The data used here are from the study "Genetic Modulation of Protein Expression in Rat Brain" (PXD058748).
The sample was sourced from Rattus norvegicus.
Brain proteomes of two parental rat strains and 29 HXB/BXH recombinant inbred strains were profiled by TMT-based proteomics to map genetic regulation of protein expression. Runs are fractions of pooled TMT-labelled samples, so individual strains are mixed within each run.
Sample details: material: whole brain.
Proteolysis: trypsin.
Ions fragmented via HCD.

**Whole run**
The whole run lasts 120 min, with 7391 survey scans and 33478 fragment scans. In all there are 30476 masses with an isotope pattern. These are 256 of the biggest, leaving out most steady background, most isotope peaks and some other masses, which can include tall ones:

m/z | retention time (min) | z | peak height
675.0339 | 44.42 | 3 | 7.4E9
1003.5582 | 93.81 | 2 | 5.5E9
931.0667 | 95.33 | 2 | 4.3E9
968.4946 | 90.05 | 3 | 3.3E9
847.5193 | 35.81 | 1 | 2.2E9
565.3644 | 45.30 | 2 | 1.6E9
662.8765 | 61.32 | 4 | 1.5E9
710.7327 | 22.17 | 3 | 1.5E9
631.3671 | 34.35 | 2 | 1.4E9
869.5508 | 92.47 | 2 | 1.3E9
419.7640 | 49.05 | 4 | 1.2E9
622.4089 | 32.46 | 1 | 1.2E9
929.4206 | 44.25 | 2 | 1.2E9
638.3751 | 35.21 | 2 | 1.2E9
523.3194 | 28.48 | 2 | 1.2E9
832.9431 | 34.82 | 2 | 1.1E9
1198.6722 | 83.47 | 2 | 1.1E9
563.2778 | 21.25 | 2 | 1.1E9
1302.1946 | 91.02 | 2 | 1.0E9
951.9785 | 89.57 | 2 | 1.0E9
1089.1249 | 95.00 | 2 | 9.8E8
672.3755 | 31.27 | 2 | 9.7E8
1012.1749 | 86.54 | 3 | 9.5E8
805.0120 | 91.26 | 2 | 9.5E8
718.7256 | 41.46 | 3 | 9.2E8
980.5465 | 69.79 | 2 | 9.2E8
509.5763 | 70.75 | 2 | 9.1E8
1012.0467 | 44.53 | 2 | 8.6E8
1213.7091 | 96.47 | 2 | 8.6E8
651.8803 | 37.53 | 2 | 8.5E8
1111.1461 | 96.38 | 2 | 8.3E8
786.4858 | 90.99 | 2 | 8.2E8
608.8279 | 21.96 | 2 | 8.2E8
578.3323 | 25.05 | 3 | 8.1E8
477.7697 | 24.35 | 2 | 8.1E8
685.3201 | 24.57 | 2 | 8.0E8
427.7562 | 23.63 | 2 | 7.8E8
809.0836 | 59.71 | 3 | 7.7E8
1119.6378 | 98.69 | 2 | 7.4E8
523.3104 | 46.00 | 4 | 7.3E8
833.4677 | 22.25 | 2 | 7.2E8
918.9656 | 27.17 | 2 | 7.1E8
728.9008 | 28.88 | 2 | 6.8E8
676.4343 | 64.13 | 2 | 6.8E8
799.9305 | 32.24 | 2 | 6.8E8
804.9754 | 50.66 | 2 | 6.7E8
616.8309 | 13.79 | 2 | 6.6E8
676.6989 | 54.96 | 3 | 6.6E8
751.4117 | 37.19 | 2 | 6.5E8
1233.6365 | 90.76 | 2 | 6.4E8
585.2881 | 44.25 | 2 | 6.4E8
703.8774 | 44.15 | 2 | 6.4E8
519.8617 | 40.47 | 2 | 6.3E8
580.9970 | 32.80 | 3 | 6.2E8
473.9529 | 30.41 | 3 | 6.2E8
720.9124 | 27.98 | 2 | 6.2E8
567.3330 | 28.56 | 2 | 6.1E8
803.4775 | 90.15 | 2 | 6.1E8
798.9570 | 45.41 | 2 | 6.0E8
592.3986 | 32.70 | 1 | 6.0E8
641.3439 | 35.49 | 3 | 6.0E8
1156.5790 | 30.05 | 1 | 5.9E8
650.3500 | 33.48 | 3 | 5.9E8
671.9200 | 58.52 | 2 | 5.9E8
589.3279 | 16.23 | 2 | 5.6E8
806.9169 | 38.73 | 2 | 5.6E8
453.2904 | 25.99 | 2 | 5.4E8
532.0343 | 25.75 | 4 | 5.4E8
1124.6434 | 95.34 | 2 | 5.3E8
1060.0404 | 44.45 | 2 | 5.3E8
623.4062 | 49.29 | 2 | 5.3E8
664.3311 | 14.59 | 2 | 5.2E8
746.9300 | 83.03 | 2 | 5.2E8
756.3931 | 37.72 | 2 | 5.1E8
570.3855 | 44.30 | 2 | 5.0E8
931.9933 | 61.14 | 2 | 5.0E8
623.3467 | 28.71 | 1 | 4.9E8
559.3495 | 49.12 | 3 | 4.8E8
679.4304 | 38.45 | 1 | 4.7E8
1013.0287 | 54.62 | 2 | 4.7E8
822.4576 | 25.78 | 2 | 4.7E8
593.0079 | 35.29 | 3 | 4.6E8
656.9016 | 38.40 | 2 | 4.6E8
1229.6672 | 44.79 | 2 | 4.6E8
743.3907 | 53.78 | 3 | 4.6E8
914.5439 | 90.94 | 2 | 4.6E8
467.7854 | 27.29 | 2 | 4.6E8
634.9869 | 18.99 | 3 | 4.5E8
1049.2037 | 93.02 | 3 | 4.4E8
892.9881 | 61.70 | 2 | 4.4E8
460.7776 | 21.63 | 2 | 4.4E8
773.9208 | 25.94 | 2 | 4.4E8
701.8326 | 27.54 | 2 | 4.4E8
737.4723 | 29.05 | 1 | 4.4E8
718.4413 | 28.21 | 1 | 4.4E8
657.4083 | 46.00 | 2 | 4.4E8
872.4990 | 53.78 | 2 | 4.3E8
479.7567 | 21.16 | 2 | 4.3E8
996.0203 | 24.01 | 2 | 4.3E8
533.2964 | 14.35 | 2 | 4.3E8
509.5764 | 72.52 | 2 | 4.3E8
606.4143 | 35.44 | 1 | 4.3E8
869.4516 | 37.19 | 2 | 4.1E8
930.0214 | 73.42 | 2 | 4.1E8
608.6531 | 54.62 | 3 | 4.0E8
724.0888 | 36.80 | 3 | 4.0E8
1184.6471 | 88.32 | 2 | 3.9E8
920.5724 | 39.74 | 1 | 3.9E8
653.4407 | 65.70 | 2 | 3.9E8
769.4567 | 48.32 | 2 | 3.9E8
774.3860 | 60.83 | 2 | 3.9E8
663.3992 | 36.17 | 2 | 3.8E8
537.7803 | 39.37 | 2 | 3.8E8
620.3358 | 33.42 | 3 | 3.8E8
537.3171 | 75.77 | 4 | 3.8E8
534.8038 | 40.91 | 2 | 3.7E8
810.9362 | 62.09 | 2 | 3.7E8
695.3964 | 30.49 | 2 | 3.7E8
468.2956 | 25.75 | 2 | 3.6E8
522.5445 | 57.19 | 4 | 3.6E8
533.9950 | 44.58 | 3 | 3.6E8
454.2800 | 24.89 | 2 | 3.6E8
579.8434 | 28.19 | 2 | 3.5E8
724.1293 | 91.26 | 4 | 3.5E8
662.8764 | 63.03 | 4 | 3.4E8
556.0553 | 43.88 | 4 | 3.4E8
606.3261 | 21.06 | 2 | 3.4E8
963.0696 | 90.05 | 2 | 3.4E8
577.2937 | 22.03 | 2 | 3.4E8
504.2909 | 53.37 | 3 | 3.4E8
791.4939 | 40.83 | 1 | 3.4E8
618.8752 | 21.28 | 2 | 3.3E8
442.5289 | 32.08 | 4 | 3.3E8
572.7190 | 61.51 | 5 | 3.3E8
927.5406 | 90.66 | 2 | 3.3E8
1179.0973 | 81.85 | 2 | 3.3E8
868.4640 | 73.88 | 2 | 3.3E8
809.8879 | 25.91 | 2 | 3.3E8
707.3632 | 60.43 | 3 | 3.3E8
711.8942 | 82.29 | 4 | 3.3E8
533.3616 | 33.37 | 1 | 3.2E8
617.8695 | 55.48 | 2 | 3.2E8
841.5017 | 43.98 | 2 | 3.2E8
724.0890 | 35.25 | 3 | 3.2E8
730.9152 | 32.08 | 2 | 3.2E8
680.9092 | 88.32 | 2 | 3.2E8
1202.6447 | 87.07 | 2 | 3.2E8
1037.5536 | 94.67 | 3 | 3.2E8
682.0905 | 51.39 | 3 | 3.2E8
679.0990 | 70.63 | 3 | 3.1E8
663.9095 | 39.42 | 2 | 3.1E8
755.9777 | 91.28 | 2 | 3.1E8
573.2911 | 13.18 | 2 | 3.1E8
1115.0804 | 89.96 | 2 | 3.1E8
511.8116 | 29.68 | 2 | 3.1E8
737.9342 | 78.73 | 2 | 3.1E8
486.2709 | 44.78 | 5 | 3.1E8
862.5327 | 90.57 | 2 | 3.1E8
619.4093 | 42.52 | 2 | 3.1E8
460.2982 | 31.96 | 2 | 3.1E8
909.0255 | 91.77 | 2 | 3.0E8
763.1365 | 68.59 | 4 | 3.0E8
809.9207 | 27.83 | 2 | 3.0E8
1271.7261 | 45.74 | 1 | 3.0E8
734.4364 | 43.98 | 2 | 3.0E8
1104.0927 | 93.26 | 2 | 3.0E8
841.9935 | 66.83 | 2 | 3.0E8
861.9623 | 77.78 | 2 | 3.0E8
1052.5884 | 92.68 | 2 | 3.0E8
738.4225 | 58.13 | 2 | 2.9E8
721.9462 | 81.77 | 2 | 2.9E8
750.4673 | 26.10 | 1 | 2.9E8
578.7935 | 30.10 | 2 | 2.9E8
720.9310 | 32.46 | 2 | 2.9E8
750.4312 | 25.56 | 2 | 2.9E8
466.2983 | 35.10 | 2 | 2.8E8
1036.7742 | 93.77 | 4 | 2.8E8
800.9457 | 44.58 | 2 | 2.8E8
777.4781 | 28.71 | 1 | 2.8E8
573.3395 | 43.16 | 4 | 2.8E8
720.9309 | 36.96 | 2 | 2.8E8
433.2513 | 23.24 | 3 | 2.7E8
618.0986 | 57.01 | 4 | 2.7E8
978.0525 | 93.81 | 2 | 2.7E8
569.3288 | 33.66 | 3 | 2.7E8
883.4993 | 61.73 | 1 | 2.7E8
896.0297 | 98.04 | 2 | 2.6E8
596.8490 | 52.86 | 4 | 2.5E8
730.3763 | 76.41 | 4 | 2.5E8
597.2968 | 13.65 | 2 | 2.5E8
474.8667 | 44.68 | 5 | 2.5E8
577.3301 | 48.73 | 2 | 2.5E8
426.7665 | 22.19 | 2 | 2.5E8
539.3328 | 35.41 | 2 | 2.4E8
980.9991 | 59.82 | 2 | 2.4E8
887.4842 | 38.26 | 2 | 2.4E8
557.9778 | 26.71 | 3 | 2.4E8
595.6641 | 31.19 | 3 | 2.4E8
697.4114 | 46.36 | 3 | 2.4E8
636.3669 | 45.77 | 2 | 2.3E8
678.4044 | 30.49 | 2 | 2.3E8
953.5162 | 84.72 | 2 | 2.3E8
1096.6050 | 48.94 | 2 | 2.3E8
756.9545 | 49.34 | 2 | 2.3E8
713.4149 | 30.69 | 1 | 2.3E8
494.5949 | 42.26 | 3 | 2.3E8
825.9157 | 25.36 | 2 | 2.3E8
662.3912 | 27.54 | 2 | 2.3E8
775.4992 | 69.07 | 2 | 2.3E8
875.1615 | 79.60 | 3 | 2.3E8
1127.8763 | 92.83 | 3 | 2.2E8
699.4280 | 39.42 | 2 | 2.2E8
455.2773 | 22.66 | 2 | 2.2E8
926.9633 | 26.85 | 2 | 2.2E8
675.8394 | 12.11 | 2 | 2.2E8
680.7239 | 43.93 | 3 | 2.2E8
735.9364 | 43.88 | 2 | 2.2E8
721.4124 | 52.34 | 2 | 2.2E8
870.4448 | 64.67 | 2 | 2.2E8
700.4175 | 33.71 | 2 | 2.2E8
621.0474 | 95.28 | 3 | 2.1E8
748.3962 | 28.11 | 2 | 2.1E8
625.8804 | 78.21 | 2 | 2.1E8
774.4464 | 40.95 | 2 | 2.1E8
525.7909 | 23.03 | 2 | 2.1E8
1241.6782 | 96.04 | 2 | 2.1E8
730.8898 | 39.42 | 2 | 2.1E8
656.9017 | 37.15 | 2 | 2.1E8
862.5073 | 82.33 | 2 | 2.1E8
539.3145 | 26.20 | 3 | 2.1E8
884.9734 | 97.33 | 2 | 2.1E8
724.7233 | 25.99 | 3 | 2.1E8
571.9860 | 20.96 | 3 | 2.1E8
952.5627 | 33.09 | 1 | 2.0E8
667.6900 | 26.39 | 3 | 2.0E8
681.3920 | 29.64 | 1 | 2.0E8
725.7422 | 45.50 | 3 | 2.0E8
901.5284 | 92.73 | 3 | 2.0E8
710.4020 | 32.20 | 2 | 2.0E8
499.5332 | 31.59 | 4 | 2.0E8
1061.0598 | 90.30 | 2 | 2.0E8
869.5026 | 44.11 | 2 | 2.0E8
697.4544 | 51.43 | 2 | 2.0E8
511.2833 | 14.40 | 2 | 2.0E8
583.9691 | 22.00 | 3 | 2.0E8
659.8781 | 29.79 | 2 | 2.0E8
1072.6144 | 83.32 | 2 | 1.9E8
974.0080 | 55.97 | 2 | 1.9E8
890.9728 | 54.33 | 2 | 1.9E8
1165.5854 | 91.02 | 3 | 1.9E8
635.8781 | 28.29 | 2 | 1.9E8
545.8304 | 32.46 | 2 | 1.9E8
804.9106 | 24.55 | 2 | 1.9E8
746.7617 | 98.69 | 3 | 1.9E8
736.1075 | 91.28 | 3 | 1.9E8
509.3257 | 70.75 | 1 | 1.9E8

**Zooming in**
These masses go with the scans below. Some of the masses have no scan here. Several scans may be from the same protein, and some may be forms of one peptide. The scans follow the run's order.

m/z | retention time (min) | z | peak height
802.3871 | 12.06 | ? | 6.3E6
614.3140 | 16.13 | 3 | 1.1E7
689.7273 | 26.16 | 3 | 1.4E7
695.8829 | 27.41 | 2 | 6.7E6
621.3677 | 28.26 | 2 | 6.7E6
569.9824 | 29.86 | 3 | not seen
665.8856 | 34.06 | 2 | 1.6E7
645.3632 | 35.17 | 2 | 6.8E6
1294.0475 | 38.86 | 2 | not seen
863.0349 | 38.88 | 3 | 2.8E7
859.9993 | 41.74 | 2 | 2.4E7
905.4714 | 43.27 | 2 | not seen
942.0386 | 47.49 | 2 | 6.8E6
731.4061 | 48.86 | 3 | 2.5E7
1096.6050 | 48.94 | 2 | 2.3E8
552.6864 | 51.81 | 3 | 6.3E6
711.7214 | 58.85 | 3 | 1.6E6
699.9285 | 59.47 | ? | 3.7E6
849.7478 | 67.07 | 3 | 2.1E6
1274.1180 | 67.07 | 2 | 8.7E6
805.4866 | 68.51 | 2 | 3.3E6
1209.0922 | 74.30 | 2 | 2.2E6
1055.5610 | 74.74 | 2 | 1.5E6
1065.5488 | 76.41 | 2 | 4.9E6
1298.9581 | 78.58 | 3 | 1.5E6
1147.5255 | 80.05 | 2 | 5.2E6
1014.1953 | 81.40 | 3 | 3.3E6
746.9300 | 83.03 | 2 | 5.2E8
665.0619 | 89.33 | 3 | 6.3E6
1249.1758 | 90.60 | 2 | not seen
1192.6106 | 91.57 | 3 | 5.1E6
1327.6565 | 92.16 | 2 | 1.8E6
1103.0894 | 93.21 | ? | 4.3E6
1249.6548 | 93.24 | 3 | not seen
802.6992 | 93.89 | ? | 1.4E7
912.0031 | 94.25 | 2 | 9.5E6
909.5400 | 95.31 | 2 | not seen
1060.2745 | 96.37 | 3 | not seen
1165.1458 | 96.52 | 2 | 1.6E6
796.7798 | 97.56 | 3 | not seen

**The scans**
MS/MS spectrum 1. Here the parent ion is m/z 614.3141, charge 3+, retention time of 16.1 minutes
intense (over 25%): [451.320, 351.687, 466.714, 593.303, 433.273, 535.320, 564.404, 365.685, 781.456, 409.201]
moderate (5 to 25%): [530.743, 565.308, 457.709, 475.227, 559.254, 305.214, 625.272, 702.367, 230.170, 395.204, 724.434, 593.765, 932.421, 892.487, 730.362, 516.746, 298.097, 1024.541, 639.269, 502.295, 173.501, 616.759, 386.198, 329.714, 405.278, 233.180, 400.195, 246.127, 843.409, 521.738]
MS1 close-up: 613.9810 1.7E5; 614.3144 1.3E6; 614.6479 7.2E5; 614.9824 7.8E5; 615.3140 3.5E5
Proposed sequence: [+304.2071]-QC[+57.0215]HSDQGC[+57.0215]IK[+304.2071] - confident
Identified fragments:
mz,ion
298.10,int C[+57.0215]H
305.21,cleaved tag
365.69,b3(2+)
400.20,b4-H2O(2+)
405.28,a1
409.20,b4(2+)
433.27,b1
451.32,y1
457.71,b5-H2O(2+)
466.71,b5(2+)
521.74,b6-H2O(2+)
530.74,b6(2+)
559.25,b7(2+)
564.40,y2
565.31,a2
593.30,b2
639.27,b8(2+)
702.37,a3
724.43,y3
730.36,b3
781.46,y4
892.49,y5-NH3
932.42,b5
1024.54,y6

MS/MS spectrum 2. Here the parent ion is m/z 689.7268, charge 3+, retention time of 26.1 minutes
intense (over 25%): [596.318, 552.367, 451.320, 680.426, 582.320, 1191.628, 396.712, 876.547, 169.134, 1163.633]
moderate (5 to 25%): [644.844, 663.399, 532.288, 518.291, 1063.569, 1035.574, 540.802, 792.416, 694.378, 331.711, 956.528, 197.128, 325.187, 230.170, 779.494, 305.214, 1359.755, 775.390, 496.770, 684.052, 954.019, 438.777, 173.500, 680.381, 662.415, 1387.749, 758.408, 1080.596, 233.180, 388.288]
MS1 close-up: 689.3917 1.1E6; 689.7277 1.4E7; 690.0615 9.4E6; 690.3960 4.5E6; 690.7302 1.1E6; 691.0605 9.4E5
Proposed sequence: [+304.2071]-SREDLSAQPVQTK[+304.2071] - confident
Identified fragments:
mz,ion
169.13,int PV-CO
197.13,int PV
305.21,cleaved tag
325.19,int QPV
331.71,y3-H2O(2+)
396.71,b4(2+)
438.78,y5(2+)
451.32,y1
496.77,b6(2+)
532.29,b7(2+)
552.37,y2
596.32,b8(2+)
644.84,b9(2+)
662.42,y3-H2O
663.40,y3-NH3
680.43,y3
684.05,precursor-NH3(3+)
694.38,b10(2+)
758.41,b11(2+)
775.39,b4-NH3
779.49,y4
792.42,b4
876.55,y5
1035.57,a7
1063.57,b7
1163.63,a8
1191.63,b8
1359.76,a10
1387.75,b10

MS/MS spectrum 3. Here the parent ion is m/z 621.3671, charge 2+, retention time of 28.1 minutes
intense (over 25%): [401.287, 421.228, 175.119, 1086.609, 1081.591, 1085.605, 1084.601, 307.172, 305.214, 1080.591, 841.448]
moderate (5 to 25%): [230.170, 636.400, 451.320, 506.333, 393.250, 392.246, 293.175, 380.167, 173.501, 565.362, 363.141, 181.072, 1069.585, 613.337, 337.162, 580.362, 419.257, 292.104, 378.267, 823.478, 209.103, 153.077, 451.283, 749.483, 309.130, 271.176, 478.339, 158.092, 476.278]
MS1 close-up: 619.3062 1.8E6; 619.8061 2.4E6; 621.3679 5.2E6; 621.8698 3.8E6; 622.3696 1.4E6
Proposed sequence: [+304.2071]-NGHIDIIR - confident
Identified fragments:
mz,ion
158.09,y1-NH3
175.12,y1
271.18,y2-NH3
305.21,cleaved tag
401.29,y3
419.26,b1
421.23,b5(2+)
476.28,b2
613.34,b3
823.48,y7
841.45,b5

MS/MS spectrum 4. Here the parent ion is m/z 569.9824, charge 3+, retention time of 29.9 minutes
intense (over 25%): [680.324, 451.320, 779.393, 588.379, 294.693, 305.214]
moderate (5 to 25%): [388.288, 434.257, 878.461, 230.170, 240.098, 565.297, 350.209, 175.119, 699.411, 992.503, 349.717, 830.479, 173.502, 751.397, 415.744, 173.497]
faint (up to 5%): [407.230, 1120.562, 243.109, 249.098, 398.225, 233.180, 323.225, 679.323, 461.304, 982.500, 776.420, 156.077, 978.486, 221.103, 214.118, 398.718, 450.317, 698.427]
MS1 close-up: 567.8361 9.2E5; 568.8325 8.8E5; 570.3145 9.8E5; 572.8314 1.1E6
Proposed sequence: [+304.2071]-EMDVVNQHK[+304.2071] - confident
Identified fragments:
mz,ion
214.12,int VN
243.11,int NQ
294.69,y2(2+)
305.21,cleaved tag
350.21,y3-NH3(2+)
407.23,y4-NH3(2+)
415.74,y4(2+)
434.26,b1
451.32,y1
565.30,b2
588.38,y2
680.32,b3
698.43,y3-H2O
699.41,y3-NH3
751.40,a4
779.39,b4
830.48,y4
878.46,b5
992.50,b6
1120.56,b7

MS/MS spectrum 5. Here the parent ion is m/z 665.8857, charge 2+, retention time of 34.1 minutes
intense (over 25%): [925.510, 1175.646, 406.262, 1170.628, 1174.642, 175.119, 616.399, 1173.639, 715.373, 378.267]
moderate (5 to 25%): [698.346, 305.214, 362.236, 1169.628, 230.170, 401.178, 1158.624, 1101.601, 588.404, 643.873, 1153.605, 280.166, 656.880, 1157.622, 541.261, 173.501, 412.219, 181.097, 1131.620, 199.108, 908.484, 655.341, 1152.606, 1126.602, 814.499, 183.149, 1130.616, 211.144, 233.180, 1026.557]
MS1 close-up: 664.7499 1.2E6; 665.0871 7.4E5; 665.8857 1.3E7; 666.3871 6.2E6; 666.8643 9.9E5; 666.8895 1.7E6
Proposed sequence: [+304.2071]-TPLPTVNER - confident
Identified fragments:
mz,ion
175.12,y1
181.10,int PT-H2O
183.15,int PL-CO
199.11,int PT
211.14,int PL
305.21,cleaved tag
378.27,a1
401.18,y3-NH3
406.26,b1
412.22,int PTVN
541.26,int PTVNE
588.40,a3
616.40,b3
656.88,precursor-H2O(2+)
698.35,y6-NH3
715.37,y6
814.50,b5
908.48,y8-NH3
925.51,y8

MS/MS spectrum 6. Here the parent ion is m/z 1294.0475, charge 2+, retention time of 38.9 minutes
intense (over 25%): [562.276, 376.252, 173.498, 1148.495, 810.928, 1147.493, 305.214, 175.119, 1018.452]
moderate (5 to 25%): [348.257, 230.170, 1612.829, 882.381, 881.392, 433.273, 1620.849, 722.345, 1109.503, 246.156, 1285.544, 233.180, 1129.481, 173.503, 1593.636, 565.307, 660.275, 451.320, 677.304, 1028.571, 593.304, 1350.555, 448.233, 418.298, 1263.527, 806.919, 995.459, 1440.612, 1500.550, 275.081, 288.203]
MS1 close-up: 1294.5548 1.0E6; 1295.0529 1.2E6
Proposed sequence: [+304.2071]-AGC[+57.0215]EC[+57.0215]LNESDEHGFDNC[+57.0215]LR - confident
Identified fragments:
mz,ion
175.12,y1
275.08,int NC[+57.0215]
288.20,y2
305.21,cleaved tag
348.26,a1
376.25,b1
433.27,b2
448.23,y3
562.28,y4
565.31,a3
593.30,b3
660.28,y5-NH3
677.30,y5
722.35,b4
881.39,y7
882.38,b5
995.46,b6
1018.45,y8
1109.50,b7
1129.48,y9-H2O
1147.49,y9
1148.50,y9 M+1
1285.54,precursor-NH3(2+)
1440.61,b10

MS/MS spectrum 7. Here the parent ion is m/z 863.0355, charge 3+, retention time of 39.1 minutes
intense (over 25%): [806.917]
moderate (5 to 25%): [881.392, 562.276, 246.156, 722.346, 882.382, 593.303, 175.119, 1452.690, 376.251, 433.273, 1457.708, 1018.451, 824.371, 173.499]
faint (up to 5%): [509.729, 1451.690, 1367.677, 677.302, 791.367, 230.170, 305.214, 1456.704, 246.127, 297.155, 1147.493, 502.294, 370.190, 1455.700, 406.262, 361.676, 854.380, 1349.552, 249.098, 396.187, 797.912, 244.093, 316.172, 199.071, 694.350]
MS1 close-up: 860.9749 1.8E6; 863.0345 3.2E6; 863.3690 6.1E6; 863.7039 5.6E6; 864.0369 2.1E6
The same neutral mass as scan 6, in a different charge state and at about the same time. Recurring here: scan 6's b4, b5, y1, y4, y5, y7, y8 and y9.
Proposed sequence: [+304.2071]-AGC[+57.0215]EC[+57.0215]LNESDEHGFDNC[+57.0215]LR - confident
Identified fragments:
mz,ion
175.12,y1
305.21,cleaved tag
376.25,b1
433.27,b2
509.73,y8(2+)
562.28,y4
593.30,b3
677.30,y5
694.35,a4
722.35,b4
824.37,y6
854.38,a5
881.39,y7
882.38,b5
1018.45,y8
1147.49,y9
1349.55,y11

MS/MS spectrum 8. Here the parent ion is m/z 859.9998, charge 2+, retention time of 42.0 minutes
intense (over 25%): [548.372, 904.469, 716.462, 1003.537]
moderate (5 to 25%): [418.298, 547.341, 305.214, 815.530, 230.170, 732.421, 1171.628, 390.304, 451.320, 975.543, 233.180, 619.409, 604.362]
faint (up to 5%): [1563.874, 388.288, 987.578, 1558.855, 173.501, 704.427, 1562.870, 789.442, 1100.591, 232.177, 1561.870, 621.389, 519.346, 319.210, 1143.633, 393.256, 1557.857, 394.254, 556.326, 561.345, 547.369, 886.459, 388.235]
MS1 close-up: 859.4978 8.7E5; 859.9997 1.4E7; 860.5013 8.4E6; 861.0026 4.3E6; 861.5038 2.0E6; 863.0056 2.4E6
Proposed sequence: [+304.2071]-LEGQGDVPAPK[+304.2071] - confident
Identified fragments:
mz,ion
305.21,cleaved tag
390.30,a1
418.30,b1
451.32,y1
519.35,a2
547.34,b2
548.37,y2
604.36,b3
619.41,y3
704.43,a4
716.46,y4
732.42,b4
789.44,b5
815.53,y5
886.46,b6-H2O
904.47,b6
975.54,a7
987.58,y7
1003.54,b7
1100.59,b8
1143.63,a9
1171.63,b9

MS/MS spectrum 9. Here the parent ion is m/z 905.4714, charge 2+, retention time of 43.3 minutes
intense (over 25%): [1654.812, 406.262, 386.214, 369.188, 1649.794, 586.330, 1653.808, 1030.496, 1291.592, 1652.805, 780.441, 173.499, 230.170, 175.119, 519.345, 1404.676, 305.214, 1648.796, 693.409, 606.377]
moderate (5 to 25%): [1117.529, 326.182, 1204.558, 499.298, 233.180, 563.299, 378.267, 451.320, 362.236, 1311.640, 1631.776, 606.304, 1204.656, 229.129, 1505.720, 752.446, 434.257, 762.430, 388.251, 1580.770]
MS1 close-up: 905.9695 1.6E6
Proposed sequence: [+304.2071]-TISSSPSMESLPGGR - confident
Identified fragments:
mz,ion
175.12,y1
305.21,cleaved tag
369.19,y4-NH3
378.27,a1
386.21,y4
406.26,b1
499.30,y5
519.35,b2
586.33,y6
606.38,b3
693.41,b4
752.45,a5
762.43,b5-H2O
780.44,b5
1030.50,y10
1117.53,y11
1204.56,y12
1291.59,y13
1311.64,b10
1404.68,y14

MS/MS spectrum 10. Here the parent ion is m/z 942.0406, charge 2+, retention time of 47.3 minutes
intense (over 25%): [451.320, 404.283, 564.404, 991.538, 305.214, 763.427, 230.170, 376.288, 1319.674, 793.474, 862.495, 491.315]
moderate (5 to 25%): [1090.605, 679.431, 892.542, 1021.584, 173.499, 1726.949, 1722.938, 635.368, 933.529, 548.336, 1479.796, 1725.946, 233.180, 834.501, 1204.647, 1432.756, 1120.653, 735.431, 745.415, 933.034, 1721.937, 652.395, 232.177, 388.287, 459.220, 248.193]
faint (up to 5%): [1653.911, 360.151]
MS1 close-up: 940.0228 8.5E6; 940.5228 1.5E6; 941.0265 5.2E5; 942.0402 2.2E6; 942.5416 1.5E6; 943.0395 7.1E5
Proposed sequence: [+304.2071]-VSGSQVEVNDIK[+304.2071] - confident
Identified fragments:
mz,ion
305.21,cleaved tag
360.15,int SGSQ
376.29,a1
404.28,b1
451.32,y1
491.32,b2
548.34,b3
564.40,y2
635.37,b4
679.43,y3
735.43,a5
745.42,b5-H2O
763.43,b5
793.47,y4
834.50,a6
862.50,b6
892.54,y5
933.03,precursor-H2O(2+)
933.53,precursor-NH3(2+)
991.54,b7
1021.58,y6
1090.61,b8
1120.65,y7
1204.65,b9
1319.67,b10
1432.76,b11
1479.80,y11

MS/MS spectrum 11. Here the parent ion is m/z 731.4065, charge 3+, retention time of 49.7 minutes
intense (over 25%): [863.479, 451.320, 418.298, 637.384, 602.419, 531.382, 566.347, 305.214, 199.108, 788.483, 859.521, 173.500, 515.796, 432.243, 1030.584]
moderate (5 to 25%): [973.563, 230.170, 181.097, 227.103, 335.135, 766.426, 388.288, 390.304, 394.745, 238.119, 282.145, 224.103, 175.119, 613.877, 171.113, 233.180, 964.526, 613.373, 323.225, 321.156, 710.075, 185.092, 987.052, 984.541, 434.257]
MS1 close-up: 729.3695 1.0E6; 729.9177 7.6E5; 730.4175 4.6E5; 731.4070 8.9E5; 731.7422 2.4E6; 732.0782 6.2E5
Proposed sequence: [+304.2071]-IIAEGANGPTTPEADK[+304.2071] - confident
Identified fragments:
mz,ion
171.11,int PT-CO
181.10,int PT-H2O
199.11,int PT
227.10,int PE
305.21,cleaved tag
390.30,a1
418.30,b1
432.24,y5(2+)
451.32,y1
531.38,b2
566.35,y2
602.42,b3
637.38,y3
766.43,y4
788.48,b5
859.52,b6
863.48,y5
964.53,y6
973.56,b7
1030.58,b8

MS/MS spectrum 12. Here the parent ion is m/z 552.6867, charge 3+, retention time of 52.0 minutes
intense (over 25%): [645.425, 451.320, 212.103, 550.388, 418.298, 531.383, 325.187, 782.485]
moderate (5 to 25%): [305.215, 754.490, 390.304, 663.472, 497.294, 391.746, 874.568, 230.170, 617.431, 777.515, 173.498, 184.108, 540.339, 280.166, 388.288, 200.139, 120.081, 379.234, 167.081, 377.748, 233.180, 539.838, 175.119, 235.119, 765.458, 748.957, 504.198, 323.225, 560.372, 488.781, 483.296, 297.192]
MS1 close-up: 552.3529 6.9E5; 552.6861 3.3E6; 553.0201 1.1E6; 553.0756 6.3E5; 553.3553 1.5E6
Proposed sequence: [+304.2071]-ILNHPNIVK[+304.2071] - confident
Identified fragments:
mz,ion
184.11,int PN-CO
212.10,int PN
235.12,int HP
305.22,cleaved tag
325.19,int PNI
390.30,a1
391.75,b4(2+)
418.30,b1
451.32,y1
488.78,b6-NH3(2+)
497.29,b6(2+)
531.38,b2
550.39,y2
617.43,a3
645.43,b3
663.47,y3
754.49,a4
765.46,b4-NH3
777.52,y4
782.49,b4
874.57,y5

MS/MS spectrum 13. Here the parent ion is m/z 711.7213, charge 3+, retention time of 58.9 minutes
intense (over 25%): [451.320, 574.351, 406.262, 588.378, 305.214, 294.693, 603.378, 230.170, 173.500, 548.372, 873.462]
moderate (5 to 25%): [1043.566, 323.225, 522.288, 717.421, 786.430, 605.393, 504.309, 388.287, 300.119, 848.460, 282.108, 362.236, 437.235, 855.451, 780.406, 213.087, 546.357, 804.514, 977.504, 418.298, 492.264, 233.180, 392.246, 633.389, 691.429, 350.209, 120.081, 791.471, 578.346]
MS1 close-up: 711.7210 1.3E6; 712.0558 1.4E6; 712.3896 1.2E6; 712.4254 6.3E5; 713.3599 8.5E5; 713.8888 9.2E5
Proposed sequence: [+304.2071]-TPAPDSLGLEMEHK[+304.2071] - confident
Identified fragments:
mz,ion
213.09,int PD
282.11,int PDS-H2O
294.69,y2(2+)
300.12,int PDS
305.21,cleaved tag
350.21,y3-H2O(2+)
406.26,b1
451.32,y1
546.36,a3
574.35,b3
588.38,y2
717.42,y3
780.41,y11(2+)
786.43,b5
848.46,y4
855.45,b6-H2O
873.46,b6
977.50,y5
1043.57,b8

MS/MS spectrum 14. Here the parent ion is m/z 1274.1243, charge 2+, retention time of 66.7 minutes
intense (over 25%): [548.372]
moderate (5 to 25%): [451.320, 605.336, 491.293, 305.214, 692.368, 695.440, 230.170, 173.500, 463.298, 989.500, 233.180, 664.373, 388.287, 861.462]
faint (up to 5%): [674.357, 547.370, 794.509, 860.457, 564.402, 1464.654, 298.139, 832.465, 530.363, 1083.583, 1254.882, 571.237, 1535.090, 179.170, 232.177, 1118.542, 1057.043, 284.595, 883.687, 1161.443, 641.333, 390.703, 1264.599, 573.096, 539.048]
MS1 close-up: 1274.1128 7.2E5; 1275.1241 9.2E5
Proposed sequence: [+304.2071]-WNSPAEEGSSDC[+57.0215]EVFPK[+304.2071] - confident
Identified fragments:
mz,ion
298.14,int PAE
305.21,cleaved tag
451.32,y1
463.30,a1
491.29,b1
530.36,y2-H2O
548.37,y2
571.24,int PAEEGS
605.34,b2
664.37,a3
674.36,b3-H2O
692.37,b3
695.44,y3
794.51,y4
832.47,a5
860.46,b5
989.50,b6
1083.58,y6
1118.54,b7
1464.65,b11

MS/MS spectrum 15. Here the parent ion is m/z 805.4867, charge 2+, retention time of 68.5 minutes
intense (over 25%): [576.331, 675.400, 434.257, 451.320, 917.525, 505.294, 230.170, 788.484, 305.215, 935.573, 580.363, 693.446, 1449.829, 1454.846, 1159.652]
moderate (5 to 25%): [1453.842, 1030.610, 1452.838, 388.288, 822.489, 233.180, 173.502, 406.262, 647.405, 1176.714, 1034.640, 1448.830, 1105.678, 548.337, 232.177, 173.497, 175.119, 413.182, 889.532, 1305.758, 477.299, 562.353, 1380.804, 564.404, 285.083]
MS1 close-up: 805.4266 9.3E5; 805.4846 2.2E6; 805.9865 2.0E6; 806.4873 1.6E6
Proposed sequence: [+304.2071]-EAAVLELEK[+304.2071] - confident
Identified fragments:
mz,ion
305.22,cleaved tag
406.26,a1
434.26,b1
451.32,y1
477.30,a2
505.29,b2
548.34,a3
562.35,y2-H2O
576.33,b3
580.36,y2
647.41,a4
675.40,b4
693.45,y3
788.48,b5
822.49,y4
889.53,a6
917.53,b6
935.57,y5
1030.61,b7
1034.64,y6
1105.68,y7
1159.65,b8
1176.71,y8

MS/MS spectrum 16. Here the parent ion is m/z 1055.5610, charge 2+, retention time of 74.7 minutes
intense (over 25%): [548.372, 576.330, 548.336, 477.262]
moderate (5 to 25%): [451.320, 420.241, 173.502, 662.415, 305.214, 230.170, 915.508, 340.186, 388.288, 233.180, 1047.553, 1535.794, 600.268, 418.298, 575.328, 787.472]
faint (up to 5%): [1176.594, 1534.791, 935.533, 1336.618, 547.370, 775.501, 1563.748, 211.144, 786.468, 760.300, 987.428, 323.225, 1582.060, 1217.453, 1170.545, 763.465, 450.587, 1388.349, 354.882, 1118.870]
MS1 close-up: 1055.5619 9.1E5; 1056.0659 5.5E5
Proposed sequence: [+304.2071]-DGVPLEMEC[+57.0215]INPK[+304.2071] - confident
Identified fragments:
mz,ion
211.14,int PL
305.21,cleaved tag
340.19,int PLE
420.24,b1
451.32,y1
477.26,b2
548.34,a3
548.37,y2
576.33,b3
600.27,int PLEME
662.42,y3
760.30,int PLEMEC[+57.0215]
775.50,y4
786.47,b5
915.51,b6
935.53,y5
1047.55,y6-NH3
1534.79,y10
1535.79,y10 M+1

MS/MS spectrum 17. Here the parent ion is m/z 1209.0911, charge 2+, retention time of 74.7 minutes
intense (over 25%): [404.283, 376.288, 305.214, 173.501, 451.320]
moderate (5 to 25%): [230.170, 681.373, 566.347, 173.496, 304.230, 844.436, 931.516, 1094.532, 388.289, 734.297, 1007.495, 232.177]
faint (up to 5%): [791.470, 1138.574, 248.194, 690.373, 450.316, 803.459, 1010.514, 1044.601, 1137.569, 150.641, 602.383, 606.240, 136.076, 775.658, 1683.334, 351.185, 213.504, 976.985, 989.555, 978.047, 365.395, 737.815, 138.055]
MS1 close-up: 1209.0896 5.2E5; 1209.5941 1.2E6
Proposed sequence: [+304.2071]-VPTYEDQWSYYDDK[+304.2071] - confident
Identified fragments:
mz,ion
136.08,immonium Y
305.21,cleaved tag
376.29,a1
404.28,b1
451.32,y1
566.35,y2
602.38,b3
606.24,int PTYED
681.37,y3
734.30,int PTYEDQ
844.44,y4
1007.50,y5
1094.53,y6
1137.57,b7
1138.57,b7 M+1

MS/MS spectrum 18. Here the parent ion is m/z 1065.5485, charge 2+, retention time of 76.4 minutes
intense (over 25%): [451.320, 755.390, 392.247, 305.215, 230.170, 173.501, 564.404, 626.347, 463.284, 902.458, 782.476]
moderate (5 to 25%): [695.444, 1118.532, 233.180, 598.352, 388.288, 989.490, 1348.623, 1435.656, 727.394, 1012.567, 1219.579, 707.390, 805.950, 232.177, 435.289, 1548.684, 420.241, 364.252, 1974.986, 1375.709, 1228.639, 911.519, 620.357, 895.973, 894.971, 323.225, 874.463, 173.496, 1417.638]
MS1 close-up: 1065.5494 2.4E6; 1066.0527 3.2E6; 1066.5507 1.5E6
Proposed sequence: [+304.2071]-SAYEFSETESMLK[+304.2071] - confident
Identified fragments:
mz,ion
305.22,cleaved tag
364.25,a1
392.25,b1
435.29,a2
451.32,y1
463.28,b2
564.40,y2
598.35,a3
626.35,b3
695.44,y3
727.39,a4
755.39,b4
782.48,y4
874.46,a5
902.46,b5
911.52,y5
989.49,b6
1012.57,y6
1118.53,b7
1219.58,b8
1228.64,y8
1348.62,b9
1375.71,y9
1417.64,b10-H2O
1435.66,b10
1548.68,b11-H2O

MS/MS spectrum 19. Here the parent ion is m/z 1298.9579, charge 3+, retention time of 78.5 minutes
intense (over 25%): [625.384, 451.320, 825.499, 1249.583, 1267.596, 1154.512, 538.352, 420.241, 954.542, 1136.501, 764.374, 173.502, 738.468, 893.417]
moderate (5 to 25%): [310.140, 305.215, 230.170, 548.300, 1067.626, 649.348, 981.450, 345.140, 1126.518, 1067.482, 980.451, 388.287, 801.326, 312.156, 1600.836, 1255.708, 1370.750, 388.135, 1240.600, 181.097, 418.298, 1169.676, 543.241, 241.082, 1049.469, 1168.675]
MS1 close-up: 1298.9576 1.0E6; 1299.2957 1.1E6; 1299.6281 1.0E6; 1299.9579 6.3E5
Proposed sequence: [+304.2071]-DQTDESSSLPTESQEEEVTENSTLESLSSK[+304.2071] - confident
Identified fragments:
mz,ion
305.22,cleaved tag
345.14,int QTD
388.14,int EEE
420.24,b1
451.32,y1
538.35,y2
543.24,int PTESQ
548.30,b2
625.38,y3
649.35,b3
738.47,y4
764.37,b4
825.50,y5
893.42,b5
954.54,y6
980.45,b6
981.45,b6 M+1
1049.47,b7-H2O
1067.48,b7
1067.63,y7
1126.52,a8
1136.50,b8-H2O
1154.51,b8
1168.68,y8
1169.68,y8 M+1
1249.58,b9-H2O
1255.71,y9
1267.60,b9

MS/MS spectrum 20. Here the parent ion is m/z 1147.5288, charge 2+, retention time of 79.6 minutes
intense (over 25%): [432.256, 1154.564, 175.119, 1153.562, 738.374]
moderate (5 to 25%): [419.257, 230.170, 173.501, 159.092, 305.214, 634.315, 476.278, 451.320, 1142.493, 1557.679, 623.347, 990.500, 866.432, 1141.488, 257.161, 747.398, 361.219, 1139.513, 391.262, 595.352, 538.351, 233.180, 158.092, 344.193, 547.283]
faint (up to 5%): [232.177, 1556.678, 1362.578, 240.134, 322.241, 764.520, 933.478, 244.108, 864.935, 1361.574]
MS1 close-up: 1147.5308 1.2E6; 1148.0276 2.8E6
Proposed sequence: [+304.2071]-NGFDQC[+57.0215]DYGWLSDASVR - confident
Identified fragments:
mz,ion
158.09,y1-NH3
159.09,immonium W
175.12,y1
244.11,int GW
257.16,y2-NH3
305.21,cleaved tag
344.19,y3-NH3
361.22,y3
391.26,a1
419.26,b1
432.26,y4
476.28,b2
547.28,y5
595.35,a3
623.35,b3
634.32,y6
738.37,b4
747.40,y7
866.43,b5
933.48,y8
990.50,y9
1141.49,b7
1142.49,b7 M+1
1153.56,y10
1154.56,y10 M+1
1361.57,b9
1362.58,b9 M+1
1556.68,y13

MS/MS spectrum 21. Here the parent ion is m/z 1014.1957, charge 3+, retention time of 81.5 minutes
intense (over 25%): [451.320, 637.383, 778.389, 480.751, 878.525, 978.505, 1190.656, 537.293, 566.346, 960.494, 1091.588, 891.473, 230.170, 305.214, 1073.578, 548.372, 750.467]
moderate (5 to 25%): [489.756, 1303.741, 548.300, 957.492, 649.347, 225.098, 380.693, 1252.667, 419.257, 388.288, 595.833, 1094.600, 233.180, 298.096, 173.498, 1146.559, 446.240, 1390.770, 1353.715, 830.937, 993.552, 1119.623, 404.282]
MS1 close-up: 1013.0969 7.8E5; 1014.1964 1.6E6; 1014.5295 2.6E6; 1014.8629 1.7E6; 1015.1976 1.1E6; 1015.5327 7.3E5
Proposed sequence: [+304.2071]-NETELSLVLSHC[+57.0215]TGTTDGAIADK[+304.2071] - confident
Identified fragments:
mz,ion
225.10,int SH
298.10,int HC[+57.0215]
305.21,cleaved tag
419.26,b1
451.32,y1
548.30,b2
566.35,y2
637.38,y3
649.35,b3
750.47,y4
778.39,b4
878.53,y6
891.47,b5
960.49,b6-H2O
978.51,b6
993.55,y7
1073.58,b7-H2O
1091.59,b7
1094.60,y8
1190.66,b8
1252.67,y10
1303.74,b9
1353.72,y11
1390.77,b10

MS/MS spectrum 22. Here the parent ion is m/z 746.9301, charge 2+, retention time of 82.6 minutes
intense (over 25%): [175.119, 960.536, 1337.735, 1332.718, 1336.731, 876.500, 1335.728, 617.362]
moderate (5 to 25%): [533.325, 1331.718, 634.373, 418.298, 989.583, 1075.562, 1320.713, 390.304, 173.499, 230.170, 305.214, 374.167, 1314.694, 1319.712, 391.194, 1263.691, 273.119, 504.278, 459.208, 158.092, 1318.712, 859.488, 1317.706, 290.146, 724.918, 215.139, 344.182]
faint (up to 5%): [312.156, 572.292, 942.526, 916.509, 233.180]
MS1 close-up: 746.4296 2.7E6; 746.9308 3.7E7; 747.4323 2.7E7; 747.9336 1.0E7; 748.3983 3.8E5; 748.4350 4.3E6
Proposed sequence: [+304.2071]-IDTIEIITDR - confident
Identified fragments:
mz,ion
158.09,y1-NH3
175.12,y1
215.14,int TI
273.12,y2-NH3
290.15,y2
305.21,cleaved tag
344.18,int TIE
374.17,y3-NH3
390.30,a1
391.19,y3
418.30,b1
459.21,int DTIE
504.28,y4
533.33,b2
617.36,y5
634.37,b3
859.49,y7
876.50,b5
942.53,y8-H2O
960.54,y8
989.58,b6
1075.56,y9

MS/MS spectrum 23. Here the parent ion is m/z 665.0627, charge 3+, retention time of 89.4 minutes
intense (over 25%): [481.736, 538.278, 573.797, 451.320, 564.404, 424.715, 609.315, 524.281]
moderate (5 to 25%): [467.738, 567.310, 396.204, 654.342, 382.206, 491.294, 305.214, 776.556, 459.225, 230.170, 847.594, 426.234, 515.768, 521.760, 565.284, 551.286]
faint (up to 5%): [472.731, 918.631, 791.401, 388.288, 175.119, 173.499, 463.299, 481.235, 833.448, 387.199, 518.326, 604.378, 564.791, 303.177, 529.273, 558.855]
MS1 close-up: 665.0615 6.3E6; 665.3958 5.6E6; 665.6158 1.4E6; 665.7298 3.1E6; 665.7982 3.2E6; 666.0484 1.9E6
Proposed sequence: [+304.2071]-FDSHGNLAALVLK[+304.2071] - confident
Identified fragments:
mz,ion
305.21,cleaved tag
387.20,b4-H2O(2+)
396.20,b4(2+)
424.72,b5(2+)
451.32,y1
472.73,b6-H2O(2+)
481.74,b6(2+)
529.27,b7-H2O(2+)
538.28,b7(2+)
564.40,y2
564.79,b8-H2O(2+)
565.28,b8-NH3(2+)
567.31,b2
573.80,b8(2+)
609.32,b9(2+)
654.34,b3
776.56,y4
791.40,b4
847.59,y5
918.63,y6

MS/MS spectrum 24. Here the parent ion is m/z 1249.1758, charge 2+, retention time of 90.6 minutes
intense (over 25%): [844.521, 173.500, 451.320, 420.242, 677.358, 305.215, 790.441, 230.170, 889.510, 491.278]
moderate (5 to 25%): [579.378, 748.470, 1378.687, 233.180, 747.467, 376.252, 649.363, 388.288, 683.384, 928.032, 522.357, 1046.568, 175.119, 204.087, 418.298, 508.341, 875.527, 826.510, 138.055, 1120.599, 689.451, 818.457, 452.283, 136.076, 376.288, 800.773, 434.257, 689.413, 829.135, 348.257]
Proposed sequence: [+304.2071]-DAWLVTEEEYIPPAGAK[+304.2071] - confident
Identified fragments:
mz,ion
136.08,immonium Y
305.22,cleaved tag
420.24,b1
451.32,y1
491.28,b2
522.36,y2
579.38,y3
649.36,a3
677.36,b3
747.47,y5
790.44,b4
844.52,y6
889.51,b5

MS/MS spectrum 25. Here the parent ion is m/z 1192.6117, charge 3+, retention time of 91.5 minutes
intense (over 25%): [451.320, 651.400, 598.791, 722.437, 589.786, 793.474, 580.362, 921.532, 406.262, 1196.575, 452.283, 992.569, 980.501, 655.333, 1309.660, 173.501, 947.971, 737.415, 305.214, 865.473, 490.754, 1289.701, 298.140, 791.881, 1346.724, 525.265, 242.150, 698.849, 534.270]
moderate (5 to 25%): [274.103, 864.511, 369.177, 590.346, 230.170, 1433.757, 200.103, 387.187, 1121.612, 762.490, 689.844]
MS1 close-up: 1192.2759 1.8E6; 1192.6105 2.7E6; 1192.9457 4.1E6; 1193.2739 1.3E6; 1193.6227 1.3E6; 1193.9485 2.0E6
Proposed sequence: [+304.2071]-M[+15.9949]TTFQDSELSGELQAALSGPAEAGAAAAEK[+304.2071] - probable
Identified fragments:
mz,ion
200.10,int AGA
274.10,int SGE
298.14,int PAE
305.21,cleaved tag
369.18,int PAEA
387.19,int ELSG
451.32,y1
580.36,y2
590.35,b3-CH4SO
651.40,y3
722.44,y4
737.42,b4-CH4SO
793.47,y5
864.51,y6
865.47,b5-CH4SO
921.53,y7
980.50,b6-CH4SO
992.57,y8
1121.61,y9
1196.58,b8-CH4SO
1289.70,y11
1309.66,b9-CH4SO
1346.72,y12
1433.76,y13

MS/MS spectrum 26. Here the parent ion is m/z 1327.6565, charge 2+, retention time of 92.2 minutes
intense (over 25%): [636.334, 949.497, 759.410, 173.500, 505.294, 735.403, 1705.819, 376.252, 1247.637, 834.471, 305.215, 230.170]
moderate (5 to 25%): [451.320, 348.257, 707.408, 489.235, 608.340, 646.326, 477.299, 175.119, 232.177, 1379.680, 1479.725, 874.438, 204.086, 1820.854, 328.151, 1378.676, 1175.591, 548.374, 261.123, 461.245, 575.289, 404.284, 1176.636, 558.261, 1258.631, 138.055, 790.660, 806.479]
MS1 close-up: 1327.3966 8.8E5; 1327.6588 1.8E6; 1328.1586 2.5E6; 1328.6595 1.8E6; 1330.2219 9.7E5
Proposed sequence: [+304.2071]-AEMVVDPETMPYLDIANQTGR - confident
Identified fragments:
mz,ion
175.12,y1
261.12,int PY
305.22,cleaved tag
328.15,int PET
348.26,a1
376.25,b1
461.25,y4
477.30,a2
489.24,int PYLD
505.29,b2
558.26,y5-NH3
575.29,y5
608.34,a3
636.33,b3
646.33,y6
707.41,a4
735.40,b4
759.41,y7
806.48,a5
834.47,b5
874.44,y8
949.50,b6
1175.59,b8
1247.64,y11
1258.63,b9-H2O
1378.68,y12
1379.68,y12 M+1
1479.73,y13
1705.82,y15
1820.85,y16

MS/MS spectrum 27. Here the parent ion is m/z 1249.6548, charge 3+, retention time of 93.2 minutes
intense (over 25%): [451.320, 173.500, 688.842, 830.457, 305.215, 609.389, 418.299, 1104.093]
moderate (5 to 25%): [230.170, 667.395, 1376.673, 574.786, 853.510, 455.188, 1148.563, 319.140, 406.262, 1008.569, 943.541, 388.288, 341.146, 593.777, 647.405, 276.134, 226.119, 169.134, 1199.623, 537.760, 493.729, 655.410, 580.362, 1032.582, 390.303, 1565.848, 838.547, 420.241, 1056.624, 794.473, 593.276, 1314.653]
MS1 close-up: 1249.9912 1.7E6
Proposed sequence: [+304.2071]-DRAEWADIDPVPQNDGPSPVVQIIYSEK[+304.2071] - probable
Identified fragments:
mz,ion
305.22,cleaved tag
420.24,b1
451.32,y1
455.19,int PQND
574.79,b7(2+)
580.36,y2
667.40,y3
688.84,b9(2+)
830.46,y4
943.54,y5
1056.62,y6
1148.56,b7
1376.67,b9

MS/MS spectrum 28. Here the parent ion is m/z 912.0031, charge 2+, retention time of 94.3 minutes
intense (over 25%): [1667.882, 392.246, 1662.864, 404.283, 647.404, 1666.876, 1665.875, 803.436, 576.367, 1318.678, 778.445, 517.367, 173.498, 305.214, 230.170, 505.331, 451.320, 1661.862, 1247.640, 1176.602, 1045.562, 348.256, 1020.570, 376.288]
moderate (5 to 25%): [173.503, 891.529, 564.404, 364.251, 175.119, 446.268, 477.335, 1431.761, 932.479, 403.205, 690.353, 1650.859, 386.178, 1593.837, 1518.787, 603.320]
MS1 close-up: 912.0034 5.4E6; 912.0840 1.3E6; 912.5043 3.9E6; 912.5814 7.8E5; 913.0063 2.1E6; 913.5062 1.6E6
Proposed sequence: [+304.2071]-SIAAMLELSSIGGGGR - confident
Identified fragments:
mz,ion
175.12,y1
305.21,cleaved tag
364.25,a1
386.18,y5-NH3
392.25,b1
403.21,y5
477.34,a2
505.33,b2
576.37,b3
603.32,y7
647.40,b4
690.35,y8
778.45,b5
803.44,y9
891.53,b6
932.48,y10
1020.57,b7
1045.56,y11
1176.60,y12
1247.64,y13
1318.68,y14
1431.76,y15

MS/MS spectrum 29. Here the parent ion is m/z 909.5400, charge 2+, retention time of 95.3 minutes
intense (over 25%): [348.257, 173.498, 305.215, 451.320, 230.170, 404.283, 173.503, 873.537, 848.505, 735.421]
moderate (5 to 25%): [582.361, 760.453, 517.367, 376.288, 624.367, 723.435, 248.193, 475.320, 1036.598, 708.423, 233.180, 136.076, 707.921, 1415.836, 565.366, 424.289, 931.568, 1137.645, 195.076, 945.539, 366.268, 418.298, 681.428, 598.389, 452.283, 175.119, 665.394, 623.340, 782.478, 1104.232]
Proposed sequence: [+304.2071]-VLNELYTVMK[+304.2071] - confident
Identified fragments:
mz,ion
136.08,immonium Y
305.22,cleaved tag
376.29,a1
404.28,b1
451.32,y1
517.37,b2
582.36,y2
681.43,y3
760.45,b4
782.48,y4
873.54,b5
945.54,y5
1036.60,b6
1137.65,b7

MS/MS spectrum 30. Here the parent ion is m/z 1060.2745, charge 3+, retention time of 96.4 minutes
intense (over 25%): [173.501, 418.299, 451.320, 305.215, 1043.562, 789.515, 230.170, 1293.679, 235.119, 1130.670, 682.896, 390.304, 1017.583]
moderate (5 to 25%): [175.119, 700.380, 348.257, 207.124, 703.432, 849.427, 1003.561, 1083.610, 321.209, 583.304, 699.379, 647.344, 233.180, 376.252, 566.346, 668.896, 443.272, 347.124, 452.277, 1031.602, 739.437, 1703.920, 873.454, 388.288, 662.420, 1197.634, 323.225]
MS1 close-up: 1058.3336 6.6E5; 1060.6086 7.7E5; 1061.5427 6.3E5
Proposed sequence: [+304.2071]-GIIDLSQVPHLPVLVPPTPGTPATAIDR - probable
Identified fragments:
mz,ion
175.12,y1
305.22,cleaved tag
647.34,y13(2+)
682.90,b10(2+)
703.43,b4
739.44,b11(2+)
1031.60,b7
1130.67,b8
1293.68,y13

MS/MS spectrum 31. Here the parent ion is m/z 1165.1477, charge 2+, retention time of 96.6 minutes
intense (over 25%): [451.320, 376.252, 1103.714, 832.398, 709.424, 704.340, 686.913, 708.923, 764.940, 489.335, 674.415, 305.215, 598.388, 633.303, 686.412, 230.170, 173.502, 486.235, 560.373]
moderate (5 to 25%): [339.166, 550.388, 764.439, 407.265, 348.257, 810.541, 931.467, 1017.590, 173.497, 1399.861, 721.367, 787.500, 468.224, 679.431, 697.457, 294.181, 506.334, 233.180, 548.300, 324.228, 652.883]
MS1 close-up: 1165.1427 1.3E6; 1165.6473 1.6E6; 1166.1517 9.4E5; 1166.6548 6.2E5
Proposed sequence: [+304.2071]-ALANLTEFVEEEEVK[+304.2071] - confident
Identified fragments:
mz,ion
305.22,cleaved tag
348.26,a1
376.25,b1
451.32,y1
489.34,b2
550.39,y2
560.37,b3
674.42,b4
679.43,y3
721.37,y9(2+)
787.50,b5
1017.59,b7

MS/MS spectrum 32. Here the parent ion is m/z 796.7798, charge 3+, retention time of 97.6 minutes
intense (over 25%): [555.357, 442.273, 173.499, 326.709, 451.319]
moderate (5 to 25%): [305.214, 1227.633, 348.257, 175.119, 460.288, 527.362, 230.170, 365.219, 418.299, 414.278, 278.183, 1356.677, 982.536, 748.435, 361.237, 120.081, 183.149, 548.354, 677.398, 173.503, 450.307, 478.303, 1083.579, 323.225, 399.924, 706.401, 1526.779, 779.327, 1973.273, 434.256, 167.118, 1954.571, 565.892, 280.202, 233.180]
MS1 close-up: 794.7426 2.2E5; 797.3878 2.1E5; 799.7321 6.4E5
Proposed sequence: [+304.2071]-HLPPLGLEGSTSFAELLFR - confident
Identified fragments:
mz,ion
120.08,immonium F
175.12,y1
278.18,b2(2+)
305.21,cleaved tag
326.71,b3(2+)
365.22,int PPLG
414.28,a1
442.27,b1
460.29,b6(2+)
478.30,int PPLGL
527.36,a2
548.35,y4
555.36,b2
677.40,y5
748.44,y6
982.54,y8
1083.58,y9
1227.63,y11
1356.68,y12
1526.78,y14

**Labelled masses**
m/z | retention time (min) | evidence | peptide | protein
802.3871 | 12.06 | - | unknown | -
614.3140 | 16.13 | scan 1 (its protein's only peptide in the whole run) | [+304.2071]-QC[+57.0215]HSDQGC[+57.0215]IK[+304.2071] | P2rx7 (rests on one peptide)
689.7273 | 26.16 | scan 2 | [+304.2071]-SREDLSAQPVQTK[+304.2071] | Tjp1
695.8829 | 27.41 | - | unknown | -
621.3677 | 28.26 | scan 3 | [+304.2071]-NGHIDIIR | Caskin1
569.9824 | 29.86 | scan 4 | [+304.2071]-EMDVVNQHK[+304.2071] | Gcn1
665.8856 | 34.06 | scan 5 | [+304.2071]-TPLPTVNER | Mark1 (or a close relative)
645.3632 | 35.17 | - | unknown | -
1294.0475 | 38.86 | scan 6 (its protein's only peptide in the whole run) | [+304.2071]-AGC[+57.0215]EC[+57.0215]LNESDEHGFDNC[+57.0215]LR | Txnl1 (rests on one peptide)
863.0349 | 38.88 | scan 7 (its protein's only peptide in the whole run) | [+304.2071]-AGC[+57.0215]EC[+57.0215]LNESDEHGFDNC[+57.0215]LR | Txnl1 (rests on one peptide)
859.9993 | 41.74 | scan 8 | [+304.2071]-LEGQGDVPAPK[+304.2071] | Sugt1
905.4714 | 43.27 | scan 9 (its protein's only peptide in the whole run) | [+304.2071]-TISSSPSMESLPGGR | Tbc1d5 (rests on one peptide)
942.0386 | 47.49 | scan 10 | [+304.2071]-VSGSQVEVNDIK[+304.2071] | Srgap2
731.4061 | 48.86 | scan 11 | [+304.2071]-IIAEGANGPTTPEADK[+304.2071] | Glud1
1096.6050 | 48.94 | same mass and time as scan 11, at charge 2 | [+304.2071]-IIAEGANGPTTPEADK[+304.2071] | Glud1
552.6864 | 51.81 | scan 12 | [+304.2071]-ILNHPNIVK[+304.2071] | Mark1 (or a close relative)
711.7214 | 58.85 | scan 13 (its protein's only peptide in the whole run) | [+304.2071]-TPAPDSLGLEMEHK[+304.2071] | Ptar1 (rests on one peptide)
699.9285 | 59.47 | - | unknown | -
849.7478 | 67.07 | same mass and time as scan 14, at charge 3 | [+304.2071]-WNSPAEEGSSDC[+57.0215]EVFPK[+304.2071] | Hspa4
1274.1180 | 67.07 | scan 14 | [+304.2071]-WNSPAEEGSSDC[+57.0215]EVFPK[+304.2071] | Hspa4
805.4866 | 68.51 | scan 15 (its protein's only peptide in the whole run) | [+304.2071]-EAAVLELEK[+304.2071] | Fer (rests on one peptide)
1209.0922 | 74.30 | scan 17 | [+304.2071]-VPTYEDQWSYYDDK[+304.2071] | Tjp1
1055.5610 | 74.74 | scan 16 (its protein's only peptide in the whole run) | [+304.2071]-DGVPLEMEC[+57.0215]INPK[+304.2071] | Cpne2 (rests on one peptide)
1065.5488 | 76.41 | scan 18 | [+304.2071]-SAYEFSETESMLK[+304.2071] | Lta4h
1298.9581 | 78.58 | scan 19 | [+304.2071]-DQTDESSSLPTESQEEEVTENSTLESLSSK[+304.2071] | Gpr158
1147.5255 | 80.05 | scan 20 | [+304.2071]-NGFDQC[+57.0215]DYGWLSDASVR | Vcan
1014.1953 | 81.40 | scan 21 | [+304.2071]-NETELSLVLSHC[+57.0215]TGTTDGAIADK[+304.2071] | Vps16
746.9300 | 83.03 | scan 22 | [+304.2071]-IDTIEIITDR | Hnrnpa2b1
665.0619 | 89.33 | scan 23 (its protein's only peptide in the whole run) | [+304.2071]-FDSHGNLAALVLK[+304.2071] | Disp2 (rests on one peptide)
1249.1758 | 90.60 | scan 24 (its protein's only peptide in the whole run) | [+304.2071]-DAWLVTEEEYIPPAGAK[+304.2071] | Ecpas (rests on one peptide)
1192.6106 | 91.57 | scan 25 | [+304.2071]-M[+15.9949]TTFQDSELSGELQAALSGPAEAGAAAAEK[+304.2071] | Caskin1
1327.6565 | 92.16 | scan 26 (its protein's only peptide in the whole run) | [+304.2071]-AEMVVDPETMPYLDIANQTGR | Nub1 (rests on one peptide)
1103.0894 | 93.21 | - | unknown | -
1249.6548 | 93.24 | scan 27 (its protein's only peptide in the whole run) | [+304.2071]-DRAEWADIDPVPQNDGPSPVVQIIYSEK[+304.2071] | Fnta (rests on one peptide)
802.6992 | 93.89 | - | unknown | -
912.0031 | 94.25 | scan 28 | [+304.2071]-SIAAMLELSSIGGGGR | Caskin1
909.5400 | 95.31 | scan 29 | [+304.2071]-VLNELYTVMK[+304.2071] | a variant or close relative of Srgap2
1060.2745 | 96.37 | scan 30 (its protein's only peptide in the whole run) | [+304.2071]-GIIDLSQVPHLPVLVPPTPGTPATAIDR | Ncor2 (rests on one peptide)
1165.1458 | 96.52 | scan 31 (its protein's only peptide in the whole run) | [+304.2071]-ALANLTEFVEEEEVK[+304.2071] | Ptpdc1 (rests on one peptide)
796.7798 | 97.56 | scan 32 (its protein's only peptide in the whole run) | [+304.2071]-HLPPLGLEGSTSFAELLFR | Anapc1 (rests on one peptide)

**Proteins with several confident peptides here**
- Scans 2 and 17: 2 peptides of Tight junction protein ZO-1 (Tjp1, A0A0G2K2P5). These scans cover residues 617-629 and 1084-1097 of its 1765 residues.
- Scans 3, 25 and 28: 3 peptides of Caskin-1 (Caskin1, Q8VHK2). These scans cover residues 199-206, 651-680 and 1004-1019 of its 1430 residues.
- Scans 5 and 12: 2 peptides of Serine/threonine-protein kinase MARK1 (Mark1, O08678). These scans cover residues 5-13 and 113-121 of its 793 residues. Each could also come from a close relative.
- Scans 10 and 29: 2 peptides of SLIT-ROBO Rho GTPase-activating protein 2 (Srgap2, D4A208) or of its close relatives.